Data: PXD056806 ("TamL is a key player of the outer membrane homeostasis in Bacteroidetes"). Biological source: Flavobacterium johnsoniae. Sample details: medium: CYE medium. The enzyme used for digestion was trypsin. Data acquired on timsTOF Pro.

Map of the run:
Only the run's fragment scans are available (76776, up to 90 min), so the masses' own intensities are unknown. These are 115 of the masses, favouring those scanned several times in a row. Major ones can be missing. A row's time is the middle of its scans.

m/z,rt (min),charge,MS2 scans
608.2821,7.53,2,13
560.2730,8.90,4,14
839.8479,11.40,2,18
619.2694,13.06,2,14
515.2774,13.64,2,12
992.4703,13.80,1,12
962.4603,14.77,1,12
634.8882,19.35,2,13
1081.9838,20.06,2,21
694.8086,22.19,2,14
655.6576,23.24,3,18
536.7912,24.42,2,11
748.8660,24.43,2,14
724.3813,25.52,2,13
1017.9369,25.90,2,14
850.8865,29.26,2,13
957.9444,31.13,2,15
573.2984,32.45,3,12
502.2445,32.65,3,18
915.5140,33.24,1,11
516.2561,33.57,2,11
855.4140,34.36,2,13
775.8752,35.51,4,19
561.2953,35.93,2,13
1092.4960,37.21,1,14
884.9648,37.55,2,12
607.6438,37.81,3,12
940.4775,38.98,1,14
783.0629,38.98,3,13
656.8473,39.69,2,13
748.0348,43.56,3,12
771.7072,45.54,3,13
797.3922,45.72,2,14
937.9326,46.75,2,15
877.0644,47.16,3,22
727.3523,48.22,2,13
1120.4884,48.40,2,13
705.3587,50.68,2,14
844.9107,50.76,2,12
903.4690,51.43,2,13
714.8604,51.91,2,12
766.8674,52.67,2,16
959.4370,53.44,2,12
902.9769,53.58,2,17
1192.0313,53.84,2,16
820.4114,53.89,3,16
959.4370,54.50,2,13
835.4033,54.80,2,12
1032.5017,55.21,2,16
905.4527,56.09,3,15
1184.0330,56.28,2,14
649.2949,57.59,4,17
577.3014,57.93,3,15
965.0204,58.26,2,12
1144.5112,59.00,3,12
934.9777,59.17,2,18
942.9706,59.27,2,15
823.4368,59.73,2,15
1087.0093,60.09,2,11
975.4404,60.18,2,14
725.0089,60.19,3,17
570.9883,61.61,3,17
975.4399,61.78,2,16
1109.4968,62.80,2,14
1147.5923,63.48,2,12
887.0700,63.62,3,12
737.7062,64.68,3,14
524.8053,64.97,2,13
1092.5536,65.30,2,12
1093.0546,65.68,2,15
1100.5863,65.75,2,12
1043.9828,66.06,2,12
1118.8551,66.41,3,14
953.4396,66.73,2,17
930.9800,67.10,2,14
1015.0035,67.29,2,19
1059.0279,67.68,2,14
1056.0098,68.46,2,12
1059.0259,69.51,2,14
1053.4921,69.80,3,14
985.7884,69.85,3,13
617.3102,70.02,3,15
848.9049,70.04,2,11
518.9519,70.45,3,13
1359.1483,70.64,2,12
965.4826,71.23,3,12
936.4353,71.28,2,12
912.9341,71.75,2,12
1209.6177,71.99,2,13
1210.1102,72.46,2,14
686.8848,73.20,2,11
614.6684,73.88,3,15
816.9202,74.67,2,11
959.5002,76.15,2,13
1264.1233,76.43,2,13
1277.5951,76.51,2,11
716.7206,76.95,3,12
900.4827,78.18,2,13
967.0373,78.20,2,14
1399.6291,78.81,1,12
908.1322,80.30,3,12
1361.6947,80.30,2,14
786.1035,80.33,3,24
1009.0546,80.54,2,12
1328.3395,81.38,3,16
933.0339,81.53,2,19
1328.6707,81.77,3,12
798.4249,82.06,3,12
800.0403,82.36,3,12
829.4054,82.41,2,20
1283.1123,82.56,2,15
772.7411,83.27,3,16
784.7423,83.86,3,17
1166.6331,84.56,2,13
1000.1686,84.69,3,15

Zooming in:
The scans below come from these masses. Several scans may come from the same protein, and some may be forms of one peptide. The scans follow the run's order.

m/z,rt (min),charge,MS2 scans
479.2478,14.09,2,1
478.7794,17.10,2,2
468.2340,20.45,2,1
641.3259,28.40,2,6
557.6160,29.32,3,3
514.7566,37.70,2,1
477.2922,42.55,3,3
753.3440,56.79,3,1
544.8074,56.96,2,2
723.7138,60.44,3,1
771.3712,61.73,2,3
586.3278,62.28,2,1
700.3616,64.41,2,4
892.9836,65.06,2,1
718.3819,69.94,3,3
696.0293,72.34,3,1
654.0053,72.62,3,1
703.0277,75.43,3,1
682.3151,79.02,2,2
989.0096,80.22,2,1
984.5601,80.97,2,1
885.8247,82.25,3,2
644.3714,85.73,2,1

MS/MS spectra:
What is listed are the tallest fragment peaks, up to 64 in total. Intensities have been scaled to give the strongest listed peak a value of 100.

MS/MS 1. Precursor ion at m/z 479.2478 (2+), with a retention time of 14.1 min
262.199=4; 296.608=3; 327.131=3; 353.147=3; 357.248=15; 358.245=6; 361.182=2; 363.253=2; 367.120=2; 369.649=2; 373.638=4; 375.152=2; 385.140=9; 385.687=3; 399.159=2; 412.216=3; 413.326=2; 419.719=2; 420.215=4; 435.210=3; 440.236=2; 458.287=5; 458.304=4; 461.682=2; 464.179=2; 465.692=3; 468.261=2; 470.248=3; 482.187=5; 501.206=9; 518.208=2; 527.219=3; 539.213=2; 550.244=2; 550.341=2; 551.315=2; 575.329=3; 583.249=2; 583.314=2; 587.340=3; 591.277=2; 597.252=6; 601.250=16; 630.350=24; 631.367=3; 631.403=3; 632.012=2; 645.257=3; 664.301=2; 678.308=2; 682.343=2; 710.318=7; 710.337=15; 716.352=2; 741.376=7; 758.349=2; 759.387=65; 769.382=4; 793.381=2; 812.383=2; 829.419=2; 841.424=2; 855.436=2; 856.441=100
Interpretation: TPEGDTPIK (0.99)
Source protein: Energy-dependent translational throttle protein EttA (ettA, A0A1M5SNN9)
Interpreted peaks: 357.248 y3 | 458.304 y4 | 630.350 y6 | 759.387 y7 | 856.441 y8 | 601.250 b6 | 741.376 y7-H2O | 419.719 y8-H2O++ | 420.215 y8-NH3++ | 482.187 b5-H2O | 793.381 b8-H2O | 470.248 p-H2O++ | 597.252 internal-PEGDTP

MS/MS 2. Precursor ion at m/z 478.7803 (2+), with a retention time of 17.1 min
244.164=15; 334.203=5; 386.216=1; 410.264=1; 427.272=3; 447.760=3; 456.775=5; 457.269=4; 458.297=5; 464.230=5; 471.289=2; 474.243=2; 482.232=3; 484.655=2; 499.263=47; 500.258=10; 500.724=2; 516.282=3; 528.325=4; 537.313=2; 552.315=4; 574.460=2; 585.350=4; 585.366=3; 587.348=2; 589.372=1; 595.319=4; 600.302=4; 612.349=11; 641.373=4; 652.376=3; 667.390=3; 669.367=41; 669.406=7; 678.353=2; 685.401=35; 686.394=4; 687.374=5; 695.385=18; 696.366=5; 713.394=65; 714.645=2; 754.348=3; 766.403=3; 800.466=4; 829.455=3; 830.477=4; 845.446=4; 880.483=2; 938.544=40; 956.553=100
Interpretation: RLGGDLTPK (0.99)
Source protein: Energy-dependent translational throttle protein EttA (ettA, A0A1M5SNN9)
Interpreted peaks: 244.164 y2 | 458.297 y4 | 687.374 y7 | 800.466 y8 | 499.263 b5 | 612.349 b6 | 713.394 b7 | 669.367 y7-H2O | 482.232 b5-NH3 | 595.319 b6-NH3 | 695.385 b7-H2O | 696.366 b7-NH3 | 685.401 a7 | 956.553 p

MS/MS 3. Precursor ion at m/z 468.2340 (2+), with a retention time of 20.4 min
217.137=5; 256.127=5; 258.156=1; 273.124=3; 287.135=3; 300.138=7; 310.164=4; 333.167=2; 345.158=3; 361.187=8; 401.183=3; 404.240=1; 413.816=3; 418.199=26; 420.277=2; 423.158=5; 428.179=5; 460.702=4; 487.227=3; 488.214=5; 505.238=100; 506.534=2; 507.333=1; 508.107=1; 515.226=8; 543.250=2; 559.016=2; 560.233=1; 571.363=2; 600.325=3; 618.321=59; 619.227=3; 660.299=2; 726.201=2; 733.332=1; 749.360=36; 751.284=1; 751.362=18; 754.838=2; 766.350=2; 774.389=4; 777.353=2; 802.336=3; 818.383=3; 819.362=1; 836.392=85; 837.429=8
Interpretation: VSMLSGGER (0.99)
Source protein: Energy-dependent translational throttle protein EttA (ettA, A0A1M5SNN9)
Interpreted peaks: 361.187 y3 | 418.199 y4 | 505.238 y5 | 618.321 y6 | 749.360 y7 | 836.392 y8 | 287.135 y2-NH3 | 401.183 y4-NH3 | 487.227 y5-H2O | 488.214 y5-NH3 | 818.383 y8-H2O | 819.362 y8-NH3 | 300.138 b3-H2O

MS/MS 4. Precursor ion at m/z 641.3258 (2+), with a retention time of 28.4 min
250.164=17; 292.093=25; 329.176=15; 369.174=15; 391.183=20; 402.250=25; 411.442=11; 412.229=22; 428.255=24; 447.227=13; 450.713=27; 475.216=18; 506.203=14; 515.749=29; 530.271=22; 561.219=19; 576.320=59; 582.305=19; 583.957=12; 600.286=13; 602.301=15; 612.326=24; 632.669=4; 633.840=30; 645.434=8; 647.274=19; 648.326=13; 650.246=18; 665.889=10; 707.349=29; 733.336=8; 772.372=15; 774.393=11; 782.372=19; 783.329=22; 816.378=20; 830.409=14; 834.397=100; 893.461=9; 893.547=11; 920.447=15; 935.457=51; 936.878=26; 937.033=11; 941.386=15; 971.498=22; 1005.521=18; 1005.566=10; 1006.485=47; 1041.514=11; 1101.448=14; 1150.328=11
Interpretation: not identified

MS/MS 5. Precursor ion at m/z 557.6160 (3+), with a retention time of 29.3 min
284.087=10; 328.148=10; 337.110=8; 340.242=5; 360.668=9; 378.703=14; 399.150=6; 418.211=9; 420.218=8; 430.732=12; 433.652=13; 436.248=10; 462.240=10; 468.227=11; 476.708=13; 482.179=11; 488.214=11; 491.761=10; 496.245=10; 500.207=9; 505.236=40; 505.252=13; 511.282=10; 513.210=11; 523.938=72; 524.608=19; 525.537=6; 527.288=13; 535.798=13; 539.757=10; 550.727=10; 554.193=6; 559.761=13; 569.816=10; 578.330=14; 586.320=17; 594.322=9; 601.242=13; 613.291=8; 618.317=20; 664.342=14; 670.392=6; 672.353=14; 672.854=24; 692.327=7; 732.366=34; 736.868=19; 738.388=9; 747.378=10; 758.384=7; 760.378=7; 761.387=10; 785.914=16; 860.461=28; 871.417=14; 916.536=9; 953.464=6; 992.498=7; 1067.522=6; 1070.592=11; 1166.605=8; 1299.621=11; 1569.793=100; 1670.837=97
Relative to scan 1, this peptide measures about 713.35 Da heavier. Recurring here: that scan's b6. Moved by the same mass: scan 1's y3 to 1070.592 (y10 here), y8 to 1569.793 (y15 here).
Interpretation: TPEGDTPIKNLSGGER (0.99)
Source protein: Energy-dependent translational throttle protein EttA (ettA, A0A1M5SNN9)
Interpreted peaks: 418.211 y4 | 505.236 y5 | 618.317 y6 | 732.366 y7 | 860.461 y8 | 430.732 y8++ | 1070.592 y10 | 535.798 y10++ | 586.320 y11++ | 672.353 y13++ | 736.868 y14++ | 1569.793 y15 | 328.148 b3 | 500.207 b5 | 601.242 b6 | 1166.605 b11 | 488.214 y5-NH3 | 527.288 y10-NH3++ | 482.179 b5-H2O | 1670.837 p | 399.150 internal-PEGD

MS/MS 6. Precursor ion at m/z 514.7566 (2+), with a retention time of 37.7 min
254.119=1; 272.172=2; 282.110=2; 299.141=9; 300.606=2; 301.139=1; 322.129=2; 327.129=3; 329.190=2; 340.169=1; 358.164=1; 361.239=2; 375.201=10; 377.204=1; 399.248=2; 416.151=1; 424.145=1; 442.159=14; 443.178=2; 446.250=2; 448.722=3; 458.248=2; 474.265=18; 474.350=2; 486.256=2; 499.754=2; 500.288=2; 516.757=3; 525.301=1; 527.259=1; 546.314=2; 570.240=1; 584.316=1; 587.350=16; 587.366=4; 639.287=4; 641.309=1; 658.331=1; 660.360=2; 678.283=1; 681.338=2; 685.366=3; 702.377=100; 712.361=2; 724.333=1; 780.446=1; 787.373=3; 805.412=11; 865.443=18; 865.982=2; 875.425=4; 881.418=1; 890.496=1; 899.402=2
Interpretation: unidentified

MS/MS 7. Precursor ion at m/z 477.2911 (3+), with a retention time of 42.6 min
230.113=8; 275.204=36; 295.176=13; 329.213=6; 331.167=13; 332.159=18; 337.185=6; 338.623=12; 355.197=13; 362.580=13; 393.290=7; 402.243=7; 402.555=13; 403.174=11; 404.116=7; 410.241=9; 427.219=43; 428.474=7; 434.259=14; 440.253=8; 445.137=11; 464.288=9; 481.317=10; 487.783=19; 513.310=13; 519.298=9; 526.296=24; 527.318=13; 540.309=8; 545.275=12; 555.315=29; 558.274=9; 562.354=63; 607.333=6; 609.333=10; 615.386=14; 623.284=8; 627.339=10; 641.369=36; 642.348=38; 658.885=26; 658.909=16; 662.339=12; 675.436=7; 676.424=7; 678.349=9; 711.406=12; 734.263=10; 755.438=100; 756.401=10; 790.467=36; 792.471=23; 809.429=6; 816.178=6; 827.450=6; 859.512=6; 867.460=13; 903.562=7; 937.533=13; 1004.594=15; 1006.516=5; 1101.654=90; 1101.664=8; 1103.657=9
Interpretation: ISKPTIDISSLKK (0.99)
Source protein: Uncharacterized protein (SAMN05444388_12331, A0A1M5W4S8)
Interpreted peaks: 275.204 y2 | 562.354 y5 | 675.436 y6 | 790.467 y7 | 903.562 y8 | 1004.594 y9 | 1101.654 y10 | 615.386 y11++ | 658.885 y12++ | 329.213 b3 | 527.318 b5 | 755.438 b7 | 937.533 b9-H2O | 427.219 internal-PTID

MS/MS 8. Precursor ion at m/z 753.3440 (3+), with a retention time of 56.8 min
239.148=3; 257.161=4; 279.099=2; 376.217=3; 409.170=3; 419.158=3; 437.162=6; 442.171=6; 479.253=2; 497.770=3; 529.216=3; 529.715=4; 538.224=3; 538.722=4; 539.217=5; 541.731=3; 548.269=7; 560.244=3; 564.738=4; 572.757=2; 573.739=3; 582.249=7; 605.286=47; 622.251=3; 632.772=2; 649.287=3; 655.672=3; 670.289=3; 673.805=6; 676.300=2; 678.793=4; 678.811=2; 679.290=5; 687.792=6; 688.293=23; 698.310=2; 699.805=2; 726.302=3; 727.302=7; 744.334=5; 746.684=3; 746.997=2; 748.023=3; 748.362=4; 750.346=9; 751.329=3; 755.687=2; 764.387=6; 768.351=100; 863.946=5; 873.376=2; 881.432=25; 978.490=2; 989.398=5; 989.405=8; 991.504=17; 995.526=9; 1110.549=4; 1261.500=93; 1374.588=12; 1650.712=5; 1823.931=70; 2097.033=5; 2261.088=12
Interpretation: FWRDYISDNSASYIYDDK (0.60); anything else (0.40)
Source protein: Endonuclease/Exonuclease/phosphatase family protein (SAMN05444388_104172, A0A1M5MGS0), if the peptide is right
Interpreted peaks: 605.286 b4 | 768.351 b5 | 881.432 b6 | 750.346 b5-H2O | 751.329 b5-NH3 | 409.170 internal-SASY
Further peaks fit a co-eluting peptide: LDHSEGSFDSADLIYGGDTQK, 3+, precursor 752.34. Ions: 376.217 y3 | 548.269 y5 | 582.249 b5 | 726.302 b7 | 873.376 b8 | 1261.500 b12 | 1374.588 b13

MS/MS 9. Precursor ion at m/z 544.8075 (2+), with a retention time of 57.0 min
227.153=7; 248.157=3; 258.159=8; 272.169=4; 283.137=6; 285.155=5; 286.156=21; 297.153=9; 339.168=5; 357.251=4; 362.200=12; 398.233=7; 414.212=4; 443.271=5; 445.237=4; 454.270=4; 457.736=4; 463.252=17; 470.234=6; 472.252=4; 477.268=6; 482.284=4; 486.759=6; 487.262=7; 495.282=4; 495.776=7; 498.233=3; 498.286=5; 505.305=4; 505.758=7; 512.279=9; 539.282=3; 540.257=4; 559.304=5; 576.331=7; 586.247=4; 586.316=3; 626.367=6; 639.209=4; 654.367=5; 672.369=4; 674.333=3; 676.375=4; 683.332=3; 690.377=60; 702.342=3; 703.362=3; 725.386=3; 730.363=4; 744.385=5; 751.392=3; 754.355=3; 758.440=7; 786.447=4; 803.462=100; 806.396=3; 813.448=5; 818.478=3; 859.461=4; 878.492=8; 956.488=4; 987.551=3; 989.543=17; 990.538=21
Interpretation: VWINLTNTK (0.99)
Source protein: T9SS type A sorting domain-containing protein (Fjoh_3108, A5FF99)
Interpreted peaks: 248.157 y2 | 362.200 y3 | 463.252 y4 | 576.331 y5 | 690.377 y6 | 803.462 y7 | 989.543 y8 | 495.282 y8++ | 286.156 b2 | 626.367 b5 | 445.237 y4-H2O | 559.304 y5-NH3 | 672.369 y6-H2O | 786.447 y7-NH3 | 486.759 y8-NH3++ | 258.159 a2 | 414.212 internal-WIN | 487.262 y8-NH3++ iso1

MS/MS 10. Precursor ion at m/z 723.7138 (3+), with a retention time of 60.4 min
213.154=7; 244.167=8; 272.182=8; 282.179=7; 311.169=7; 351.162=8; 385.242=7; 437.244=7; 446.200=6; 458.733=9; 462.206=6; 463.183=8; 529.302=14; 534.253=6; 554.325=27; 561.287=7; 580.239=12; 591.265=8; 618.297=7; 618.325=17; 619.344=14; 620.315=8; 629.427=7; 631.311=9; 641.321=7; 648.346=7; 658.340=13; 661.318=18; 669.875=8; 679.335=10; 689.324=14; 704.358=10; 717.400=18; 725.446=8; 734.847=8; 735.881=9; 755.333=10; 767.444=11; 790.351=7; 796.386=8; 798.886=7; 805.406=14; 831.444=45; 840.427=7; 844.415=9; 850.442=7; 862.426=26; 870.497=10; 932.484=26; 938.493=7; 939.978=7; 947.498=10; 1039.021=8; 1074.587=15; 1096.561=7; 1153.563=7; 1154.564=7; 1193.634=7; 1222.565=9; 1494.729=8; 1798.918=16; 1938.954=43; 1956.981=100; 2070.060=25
Interpretation: VISALKEEFGYTNVM(ox)QVPK (0.99)
Source protein: Large ribosomal subunit protein uL5 (rplE, A5FMY8)
Interpreted peaks: 244.167 y2 | 618.325 y5 | 717.400 y6 | 831.444 y7 | 932.484 y8 | 1798.918 y15 | 1956.981 y17 | 2070.060 y18 | 870.497 b8 | 1074.587 b10 | 767.444 y7-CH4SO | 641.321 y11-H2O++ | 1938.954 y17-H2O | 282.179 b3-H2O | 462.206 internal-TNVM(ox) | 463.183 internal-EEFG

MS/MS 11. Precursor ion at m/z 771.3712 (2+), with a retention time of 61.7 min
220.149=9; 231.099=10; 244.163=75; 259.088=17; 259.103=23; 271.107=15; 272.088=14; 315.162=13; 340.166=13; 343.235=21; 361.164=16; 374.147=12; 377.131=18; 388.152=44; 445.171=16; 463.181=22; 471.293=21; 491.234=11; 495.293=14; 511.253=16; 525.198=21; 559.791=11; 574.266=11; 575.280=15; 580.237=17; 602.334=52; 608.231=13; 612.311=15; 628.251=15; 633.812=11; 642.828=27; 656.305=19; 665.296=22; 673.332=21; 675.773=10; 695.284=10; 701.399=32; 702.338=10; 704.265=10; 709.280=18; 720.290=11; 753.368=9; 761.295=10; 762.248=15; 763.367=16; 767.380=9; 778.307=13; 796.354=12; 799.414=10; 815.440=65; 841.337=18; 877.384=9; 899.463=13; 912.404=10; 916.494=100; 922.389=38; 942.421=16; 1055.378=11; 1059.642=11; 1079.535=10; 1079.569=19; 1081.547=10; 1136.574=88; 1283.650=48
Interpretation: EEFGYTNVMQVPK (0.99)
Source protein: Large ribosomal subunit protein uL5 (rplE, A5FMY8)
Interpreted peaks: 244.163 y2 | 343.235 y3 | 471.293 y4 | 602.334 y5 | 701.399 y6 | 815.440 y7 | 916.494 y8 | 1079.569 y9 | 1136.574 y10 | 1283.650 y11 | 259.088 b2 | 463.181 b4 | 841.337 b7 | 899.463 y8-NH3 | 559.791 y10-H2O++ | 633.812 y11-NH3++ | 388.152 b3-H2O | 445.171 b4-H2O | 608.231 b5-H2O | 709.280 b6-H2O | 922.389 b8-H2O | 231.099 a2

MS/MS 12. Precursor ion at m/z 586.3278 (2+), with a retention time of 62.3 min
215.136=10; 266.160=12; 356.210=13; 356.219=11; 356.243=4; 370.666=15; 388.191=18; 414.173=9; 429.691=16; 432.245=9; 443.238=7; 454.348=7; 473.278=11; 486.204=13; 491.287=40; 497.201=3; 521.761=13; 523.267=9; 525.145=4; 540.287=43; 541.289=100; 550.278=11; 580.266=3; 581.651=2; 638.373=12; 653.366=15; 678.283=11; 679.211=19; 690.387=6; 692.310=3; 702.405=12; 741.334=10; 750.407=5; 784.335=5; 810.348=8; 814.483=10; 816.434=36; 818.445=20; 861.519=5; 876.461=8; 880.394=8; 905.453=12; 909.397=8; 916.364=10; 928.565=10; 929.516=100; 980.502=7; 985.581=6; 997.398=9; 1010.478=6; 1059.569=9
Interpretation: LEIYIPNGPR (0.99)
Source protein: Energy-dependent translational throttle protein EttA (ettA, A0A1M5SNN9)
Interpreted peaks: 443.238 y4 | 540.287 y5 | 653.366 y6 | 816.434 y7 | 929.516 y8 | 356.219 b3 | 523.267 y5-NH3 | 980.502 b9-NH3 | 215.136 a2

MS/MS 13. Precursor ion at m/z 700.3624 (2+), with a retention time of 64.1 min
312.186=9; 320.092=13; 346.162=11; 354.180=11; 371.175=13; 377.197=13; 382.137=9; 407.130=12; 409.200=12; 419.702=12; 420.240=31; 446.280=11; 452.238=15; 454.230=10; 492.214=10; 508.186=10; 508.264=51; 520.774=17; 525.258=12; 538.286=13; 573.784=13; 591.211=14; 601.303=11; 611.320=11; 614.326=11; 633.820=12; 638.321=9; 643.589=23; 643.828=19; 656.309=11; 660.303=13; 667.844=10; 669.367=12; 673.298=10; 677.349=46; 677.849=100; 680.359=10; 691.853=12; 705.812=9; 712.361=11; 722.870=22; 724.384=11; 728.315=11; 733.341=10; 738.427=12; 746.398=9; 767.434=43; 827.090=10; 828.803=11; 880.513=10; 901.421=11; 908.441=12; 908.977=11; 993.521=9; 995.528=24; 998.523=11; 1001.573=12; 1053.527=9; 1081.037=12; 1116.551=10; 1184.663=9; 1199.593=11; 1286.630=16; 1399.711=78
Interpretation: ISGM(ox)DITFVTTAK (0.99)
Source protein: Large ribosomal subunit protein uL5 (rplE, A5FMY8)
Interpreted peaks: 420.240 y4 | 767.434 y7 | 880.513 y8 | 995.528 y9 | 1199.593 y11 | 1286.630 y12 | 643.828 y12++ | 691.853 p-NH3++ | 1399.711 p

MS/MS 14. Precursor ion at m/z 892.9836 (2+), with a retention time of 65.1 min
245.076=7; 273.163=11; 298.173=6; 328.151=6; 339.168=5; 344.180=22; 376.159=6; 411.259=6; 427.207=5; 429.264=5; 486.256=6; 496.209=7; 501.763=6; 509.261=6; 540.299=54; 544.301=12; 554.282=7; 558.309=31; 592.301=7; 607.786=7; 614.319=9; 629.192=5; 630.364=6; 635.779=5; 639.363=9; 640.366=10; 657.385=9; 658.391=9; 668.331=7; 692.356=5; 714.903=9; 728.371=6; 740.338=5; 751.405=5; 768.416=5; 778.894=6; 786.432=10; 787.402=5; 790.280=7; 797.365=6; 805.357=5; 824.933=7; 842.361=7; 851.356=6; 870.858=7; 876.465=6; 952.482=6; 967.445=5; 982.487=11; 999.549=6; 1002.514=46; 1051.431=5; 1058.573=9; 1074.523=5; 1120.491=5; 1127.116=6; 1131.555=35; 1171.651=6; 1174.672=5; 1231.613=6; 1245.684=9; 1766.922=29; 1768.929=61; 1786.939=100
Interpretation: QLDEKLEIYIPNGPR (0.90)
Source protein: Energy-dependent translational throttle protein EttA (ettA, A0A1M5SNN9)
Interpreted peaks: 540.299 y5 | 1058.573 y9 | 1171.651 y10 | 714.903 y12++ | 614.319 b5 | 1245.684 b10 | 339.168 b3-H2O

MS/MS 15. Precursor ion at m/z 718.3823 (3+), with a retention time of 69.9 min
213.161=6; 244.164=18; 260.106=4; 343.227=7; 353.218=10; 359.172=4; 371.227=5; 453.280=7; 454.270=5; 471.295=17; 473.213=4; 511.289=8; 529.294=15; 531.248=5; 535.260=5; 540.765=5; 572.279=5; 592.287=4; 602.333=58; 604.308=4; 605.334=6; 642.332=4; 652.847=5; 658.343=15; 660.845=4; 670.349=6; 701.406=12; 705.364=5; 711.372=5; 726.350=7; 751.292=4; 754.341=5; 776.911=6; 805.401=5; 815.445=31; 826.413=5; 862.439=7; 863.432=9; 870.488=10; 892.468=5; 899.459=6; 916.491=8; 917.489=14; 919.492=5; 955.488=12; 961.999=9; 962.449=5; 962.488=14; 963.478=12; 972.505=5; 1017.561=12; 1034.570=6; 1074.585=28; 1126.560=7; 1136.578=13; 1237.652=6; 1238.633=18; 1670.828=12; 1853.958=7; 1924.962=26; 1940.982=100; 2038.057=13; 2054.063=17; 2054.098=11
Against scan 10, this peptide measures about 15.99 Da lighter. Shared peaks include scan 10's b8, b10 and y2. Shifted by that mass: that scan's y5 to 602.333, y6 to 701.406, y7 to 815.445, y8 to 916.491, y17 to 1940.982.
Interpretation: VISALKEEFGYTNVMQVPK (0.99)
Source protein: Large ribosomal subunit protein uL5 (rplE, A5FMY8)
Interpreted peaks: 244.164 y2 | 343.227 y3 | 471.295 y4 | 602.333 y5 | 701.406 y6 | 815.445 y7 | 916.491 y8 | 1136.578 y10 | 642.332 y11++ | 1853.958 y16 | 1940.982 y17 | 2054.063 y18 | 213.161 b2 | 371.227 b4 | 870.488 b8 | 1017.561 b9 | 1074.585 b10 | 1237.652 b11 | 955.488 b17++ | 453.280 y4-H2O | 454.270 y4-NH3 | 899.459 y8-NH3 | 826.413 y14-H2O++ | 961.999 y17-H2O++ | 962.488 y17-NH3++ | 353.218 b4-H2O | 660.845 b12-H2O++ | 260.106 internal-MQ

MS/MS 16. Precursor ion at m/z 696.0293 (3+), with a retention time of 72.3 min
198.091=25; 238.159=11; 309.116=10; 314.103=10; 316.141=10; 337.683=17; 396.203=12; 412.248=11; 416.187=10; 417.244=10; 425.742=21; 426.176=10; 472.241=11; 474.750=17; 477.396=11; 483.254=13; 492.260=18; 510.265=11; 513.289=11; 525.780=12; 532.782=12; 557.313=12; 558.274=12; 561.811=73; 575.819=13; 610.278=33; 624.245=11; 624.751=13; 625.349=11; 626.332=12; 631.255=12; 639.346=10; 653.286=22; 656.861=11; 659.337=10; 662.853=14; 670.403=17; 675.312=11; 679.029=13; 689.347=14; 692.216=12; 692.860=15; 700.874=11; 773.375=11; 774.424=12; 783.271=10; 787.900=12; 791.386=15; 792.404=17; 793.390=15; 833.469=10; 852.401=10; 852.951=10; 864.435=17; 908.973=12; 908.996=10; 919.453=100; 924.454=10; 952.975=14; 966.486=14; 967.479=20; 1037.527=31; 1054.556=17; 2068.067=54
Interpretation: QAALQDKIDALGAWEIDTK (0.90)
Source protein: Energy-dependent translational throttle protein EttA (ettA, A0A1M5SNN9)
Interpreted peaks: 791.386 y6 | 396.203 y6++ | 919.453 y8 | 787.900 y14++ | 492.260 b9++ | 1054.556 b10 | 773.375 y6-H2O | 610.278 b6-NH3 | 425.742 b8-H2O++ | 966.486 b9-NH3 | 483.254 b9-H2O++ | 1037.527 b10-NH3 | 575.819 b11-NH3++ | 639.346 b13-H2O++ | 472.241 internal-DKID

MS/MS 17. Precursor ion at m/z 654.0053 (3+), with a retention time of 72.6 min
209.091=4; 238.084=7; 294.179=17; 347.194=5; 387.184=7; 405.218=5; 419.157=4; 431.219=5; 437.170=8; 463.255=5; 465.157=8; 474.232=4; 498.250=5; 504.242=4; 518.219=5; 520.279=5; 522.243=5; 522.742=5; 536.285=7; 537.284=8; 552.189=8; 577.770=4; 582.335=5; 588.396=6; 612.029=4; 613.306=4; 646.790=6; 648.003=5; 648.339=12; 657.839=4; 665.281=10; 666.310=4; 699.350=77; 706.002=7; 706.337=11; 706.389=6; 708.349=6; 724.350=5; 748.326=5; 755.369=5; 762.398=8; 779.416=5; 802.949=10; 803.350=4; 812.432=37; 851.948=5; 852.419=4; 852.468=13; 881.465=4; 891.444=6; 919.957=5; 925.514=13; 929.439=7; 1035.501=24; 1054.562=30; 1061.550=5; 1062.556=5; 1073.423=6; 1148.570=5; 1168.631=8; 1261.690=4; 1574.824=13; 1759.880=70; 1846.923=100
Interpretation: LSGEYDKIELIYNQFK (0.99)
Source protein: ATP synthase gamma chain (atpG, A5FL19)
Interpreted peaks: 294.179 y2 | 536.285 y4 | 699.350 y5 | 812.432 y6 | 925.514 y7 | 463.255 y7++ | 1054.562 y8 | 851.948 y13++ | 1759.880 y14 | 1846.923 y15 | 387.184 b4 | 665.281 b6 | 1035.501 b9 | 1148.570 b10 | 1261.690 b11 | 405.218 y3-NH3 | 648.003 p-H2O+++ | 648.339 p-NH3+++ | 437.170 internal-SGEY | 520.279 internal-YDKI

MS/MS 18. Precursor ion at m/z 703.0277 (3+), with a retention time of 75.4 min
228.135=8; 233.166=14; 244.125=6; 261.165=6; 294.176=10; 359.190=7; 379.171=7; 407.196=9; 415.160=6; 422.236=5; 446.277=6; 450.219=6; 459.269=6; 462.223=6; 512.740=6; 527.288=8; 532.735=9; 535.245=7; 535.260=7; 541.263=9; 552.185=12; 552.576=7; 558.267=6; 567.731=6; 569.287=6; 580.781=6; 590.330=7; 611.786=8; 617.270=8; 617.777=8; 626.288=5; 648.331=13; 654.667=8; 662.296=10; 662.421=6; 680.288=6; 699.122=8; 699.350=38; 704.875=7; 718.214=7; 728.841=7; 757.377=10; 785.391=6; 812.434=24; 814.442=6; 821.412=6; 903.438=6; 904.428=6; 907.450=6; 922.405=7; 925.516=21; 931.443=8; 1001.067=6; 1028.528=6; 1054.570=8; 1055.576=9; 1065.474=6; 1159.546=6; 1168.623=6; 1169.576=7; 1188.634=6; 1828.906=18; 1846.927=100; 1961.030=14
Against scan 17, this peptide measures about 147.07 Da heavier. Recurring here: that scan's y2, y5, y6, y7, y8 and y15.
Interpretation: FLSGEYDKIELIYNQFK (0.90)
Source protein: ATP synthase gamma chain (atpG, A5FL19)
Interpreted peaks: 294.176 y2 | 422.236 y3 | 699.350 y5 | 812.434 y6 | 925.516 y7 | 1054.570 y8 | 1846.927 y15 | 261.165 b2 | 648.331 b11++ | 704.875 b12++ | 907.450 b15++ | 1828.906 y15-H2O | 233.166 a2 | 407.196 internal-YDK | 1055.576 y8 iso1

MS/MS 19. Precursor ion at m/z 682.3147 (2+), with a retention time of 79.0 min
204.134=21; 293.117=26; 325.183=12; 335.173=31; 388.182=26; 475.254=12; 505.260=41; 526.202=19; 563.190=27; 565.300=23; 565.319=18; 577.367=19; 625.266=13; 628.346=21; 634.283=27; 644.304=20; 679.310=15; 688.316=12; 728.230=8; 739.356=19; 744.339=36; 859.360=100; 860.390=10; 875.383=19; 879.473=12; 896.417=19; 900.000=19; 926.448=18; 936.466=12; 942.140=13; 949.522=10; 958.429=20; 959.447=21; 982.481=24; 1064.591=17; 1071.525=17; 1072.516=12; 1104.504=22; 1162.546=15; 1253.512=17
Interpretation: EYLVDFFDMGK (0.99)
Source protein: DNA 3'-5' helicase (SAMN05444388_11650, A0A1M5V8W7)
Interpreted peaks: 204.134 y2 | 335.173 y3 | 744.339 y6 | 859.360 y7 | 958.429 y8 | 1071.525 y9 | 293.117 b2 | 505.260 b4 | 388.182 b3-H2O | 896.417 b7-H2O | 475.254 internal-LVDF

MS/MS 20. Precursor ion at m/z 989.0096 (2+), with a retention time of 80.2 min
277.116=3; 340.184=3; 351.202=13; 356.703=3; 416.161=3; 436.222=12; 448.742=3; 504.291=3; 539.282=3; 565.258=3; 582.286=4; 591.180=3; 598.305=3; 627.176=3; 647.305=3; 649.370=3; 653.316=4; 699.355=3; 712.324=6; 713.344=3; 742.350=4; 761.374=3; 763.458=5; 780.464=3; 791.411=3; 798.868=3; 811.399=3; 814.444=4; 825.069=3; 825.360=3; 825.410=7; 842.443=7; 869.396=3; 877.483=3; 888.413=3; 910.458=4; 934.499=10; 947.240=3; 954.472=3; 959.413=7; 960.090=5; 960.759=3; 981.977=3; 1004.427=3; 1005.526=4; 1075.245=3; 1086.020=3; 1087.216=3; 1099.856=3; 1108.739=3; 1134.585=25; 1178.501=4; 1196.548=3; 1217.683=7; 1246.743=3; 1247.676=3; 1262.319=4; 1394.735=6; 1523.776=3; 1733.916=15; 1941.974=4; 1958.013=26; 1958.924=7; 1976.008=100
Interpretation: no confident match
Seems to contain ions of: QNPIEFIEAGDIGAAVGFK, 2+, precursor 988.51. Ions: 351.202 y3 | 582.286 b5 | 649.370 y7 | 842.443 b7 | 877.483 y9 | 934.499 y10 | 1134.585 y12 | 1394.735 y14 | 1523.776 y15 | 1733.916 y17

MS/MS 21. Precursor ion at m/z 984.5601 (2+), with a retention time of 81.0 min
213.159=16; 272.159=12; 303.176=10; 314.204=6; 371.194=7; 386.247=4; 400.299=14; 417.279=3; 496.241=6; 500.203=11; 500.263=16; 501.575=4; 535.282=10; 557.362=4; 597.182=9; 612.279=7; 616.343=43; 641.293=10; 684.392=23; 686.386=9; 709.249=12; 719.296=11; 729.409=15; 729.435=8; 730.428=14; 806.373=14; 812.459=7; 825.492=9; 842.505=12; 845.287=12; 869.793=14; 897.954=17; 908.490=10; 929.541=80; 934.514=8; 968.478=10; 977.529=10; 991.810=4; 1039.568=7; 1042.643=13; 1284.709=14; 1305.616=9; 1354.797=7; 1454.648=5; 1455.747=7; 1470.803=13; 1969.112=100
Interpretation: LSLLAGEQNLSLLQALER (0.99)
Source protein: DNA 3'-5' helicase (SAMN05444388_11650, A0A1M5V8W7)
Interpreted peaks: 616.343 y5 | 729.435 y6 | 842.505 y7 | 929.541 y8 | 1042.643 y9 | 1284.709 y11 | 1470.803 y13 | 314.204 b3 | 684.392 b7 | 812.459 b8 | 1039.568 b10 | 825.492 y7-NH3 | 908.490 b9-H2O | 371.194 internal-LAGE

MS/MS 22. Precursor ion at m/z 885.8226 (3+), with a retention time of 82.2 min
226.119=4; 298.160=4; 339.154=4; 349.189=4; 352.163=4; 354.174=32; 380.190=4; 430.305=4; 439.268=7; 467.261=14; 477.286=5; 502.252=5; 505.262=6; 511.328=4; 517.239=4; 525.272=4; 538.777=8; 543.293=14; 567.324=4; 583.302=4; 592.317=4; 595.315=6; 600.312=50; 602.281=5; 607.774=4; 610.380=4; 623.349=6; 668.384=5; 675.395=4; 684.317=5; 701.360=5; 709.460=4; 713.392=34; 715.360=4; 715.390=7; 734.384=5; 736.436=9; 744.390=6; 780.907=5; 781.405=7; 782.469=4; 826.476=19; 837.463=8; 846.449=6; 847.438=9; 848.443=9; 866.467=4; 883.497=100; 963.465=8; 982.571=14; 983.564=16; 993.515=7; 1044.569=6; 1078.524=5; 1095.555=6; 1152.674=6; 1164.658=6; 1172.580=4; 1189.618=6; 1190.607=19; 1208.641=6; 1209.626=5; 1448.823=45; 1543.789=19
Interpretation: LLYDNLNFTLPQAGIVGIIGPNGAGK (0.90)
Source protein: Energy-dependent translational throttle protein EttA (ettA, A0A1M5SNN9)
Interpreted peaks: 543.293 y6 | 600.312 y7 | 713.392 y8 | 826.476 y9 | 883.497 y10 | 982.571 y11 | 1152.674 y13 | 1448.823 y16 | 505.262 b4 | 846.449 b7 | 993.515 b8 | 866.467 y10-NH3 | 602.281 b5-NH3 | 715.360 b6-NH3 | 1189.618 b10-H2O | 1190.607 b10-NH3 | 1543.789 b14-NH3 | 226.119 internal-PQ | 467.261 internal-PQAGI

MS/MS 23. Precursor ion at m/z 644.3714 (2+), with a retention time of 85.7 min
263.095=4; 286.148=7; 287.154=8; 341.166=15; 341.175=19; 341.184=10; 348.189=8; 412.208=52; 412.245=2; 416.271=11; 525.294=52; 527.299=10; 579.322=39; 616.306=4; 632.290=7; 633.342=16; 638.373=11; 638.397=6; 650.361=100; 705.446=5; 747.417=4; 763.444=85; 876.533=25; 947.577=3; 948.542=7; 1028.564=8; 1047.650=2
Interpretation: not identified

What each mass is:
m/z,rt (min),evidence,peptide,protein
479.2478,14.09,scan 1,TPEGDTPIK,ettA
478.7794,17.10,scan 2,RLGGDLTPK,ettA
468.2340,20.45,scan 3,VSMLSGGER,ettA
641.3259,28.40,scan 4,no label,-
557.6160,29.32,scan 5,TPEGDTPIKNLSGGER,ettA
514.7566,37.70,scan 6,no label,-
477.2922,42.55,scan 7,ISKPTIDISSLKK,Uncharacterized protein (A0A1M5W4S8)
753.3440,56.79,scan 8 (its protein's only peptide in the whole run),FWRDYISDNSASYIYDDK (uncertain),"Endonuclease/Exonuclease/phosphatase family protein (A0A1M5MGS0), if the peptide is right (rests on one peptide)"
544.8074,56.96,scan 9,VWINLTNTK,T9SS type A sorting domain-containing protein (A5FF99)
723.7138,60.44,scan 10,VISALKEEFGYTNVM(ox)QVPK,rplE
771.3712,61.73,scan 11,EEFGYTNVMQVPK,rplE
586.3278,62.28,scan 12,LEIYIPNGPR,ettA
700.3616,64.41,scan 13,ISGM(ox)DITFVTTAK,rplE
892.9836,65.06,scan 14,QLDEKLEIYIPNGPR,ettA
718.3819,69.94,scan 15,VISALKEEFGYTNVMQVPK,rplE
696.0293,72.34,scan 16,QAALQDKIDALGAWEIDTK,ettA
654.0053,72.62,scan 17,LSGEYDKIELIYNQFK,atpG
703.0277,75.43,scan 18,FLSGEYDKIELIYNQFK,atpG
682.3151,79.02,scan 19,EYLVDFFDMGK,DNA 3'-5' helicase (A0A1M5V8W7)
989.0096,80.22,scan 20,no label,-
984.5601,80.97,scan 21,LSLLAGEQNLSLLQALER,DNA 3'-5' helicase (A0A1M5V8W7)
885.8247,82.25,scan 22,LLYDNLNFTLPQAGIVGIIGPNGAGK,ettA
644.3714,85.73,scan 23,no label,-

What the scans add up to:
- Scans 1, 2, 3, 5, 12, 14, 16 and 22: 8 peptides of Energy-dependent translational throttle protein EttA (ettA, A0A1M5SNN9). These scans cover residues 134-152, 162-177, 313-327, 346-371, 451-459 and 546-554 of its 563 residues.
- Scans 10, 11, 13 and 15: 3 peptides of Large ribosomal subunit protein uL5 (rplE, A5FMY8). These scans cover residues 15-33 and 152-164 of its 183 residues.
- Scans 17 and 18: 2 peptides of ATP synthase gamma chain (atpG, A5FL19). These scans cover residues 158-174 of its 286 residues.
- Scans 19 and 21: 2 peptides of DNA 3'-5' helicase (SAMN05444388_11650, A0A1M5V8W7). These scans cover residues 429-446 and 691-701 of its 787 residues.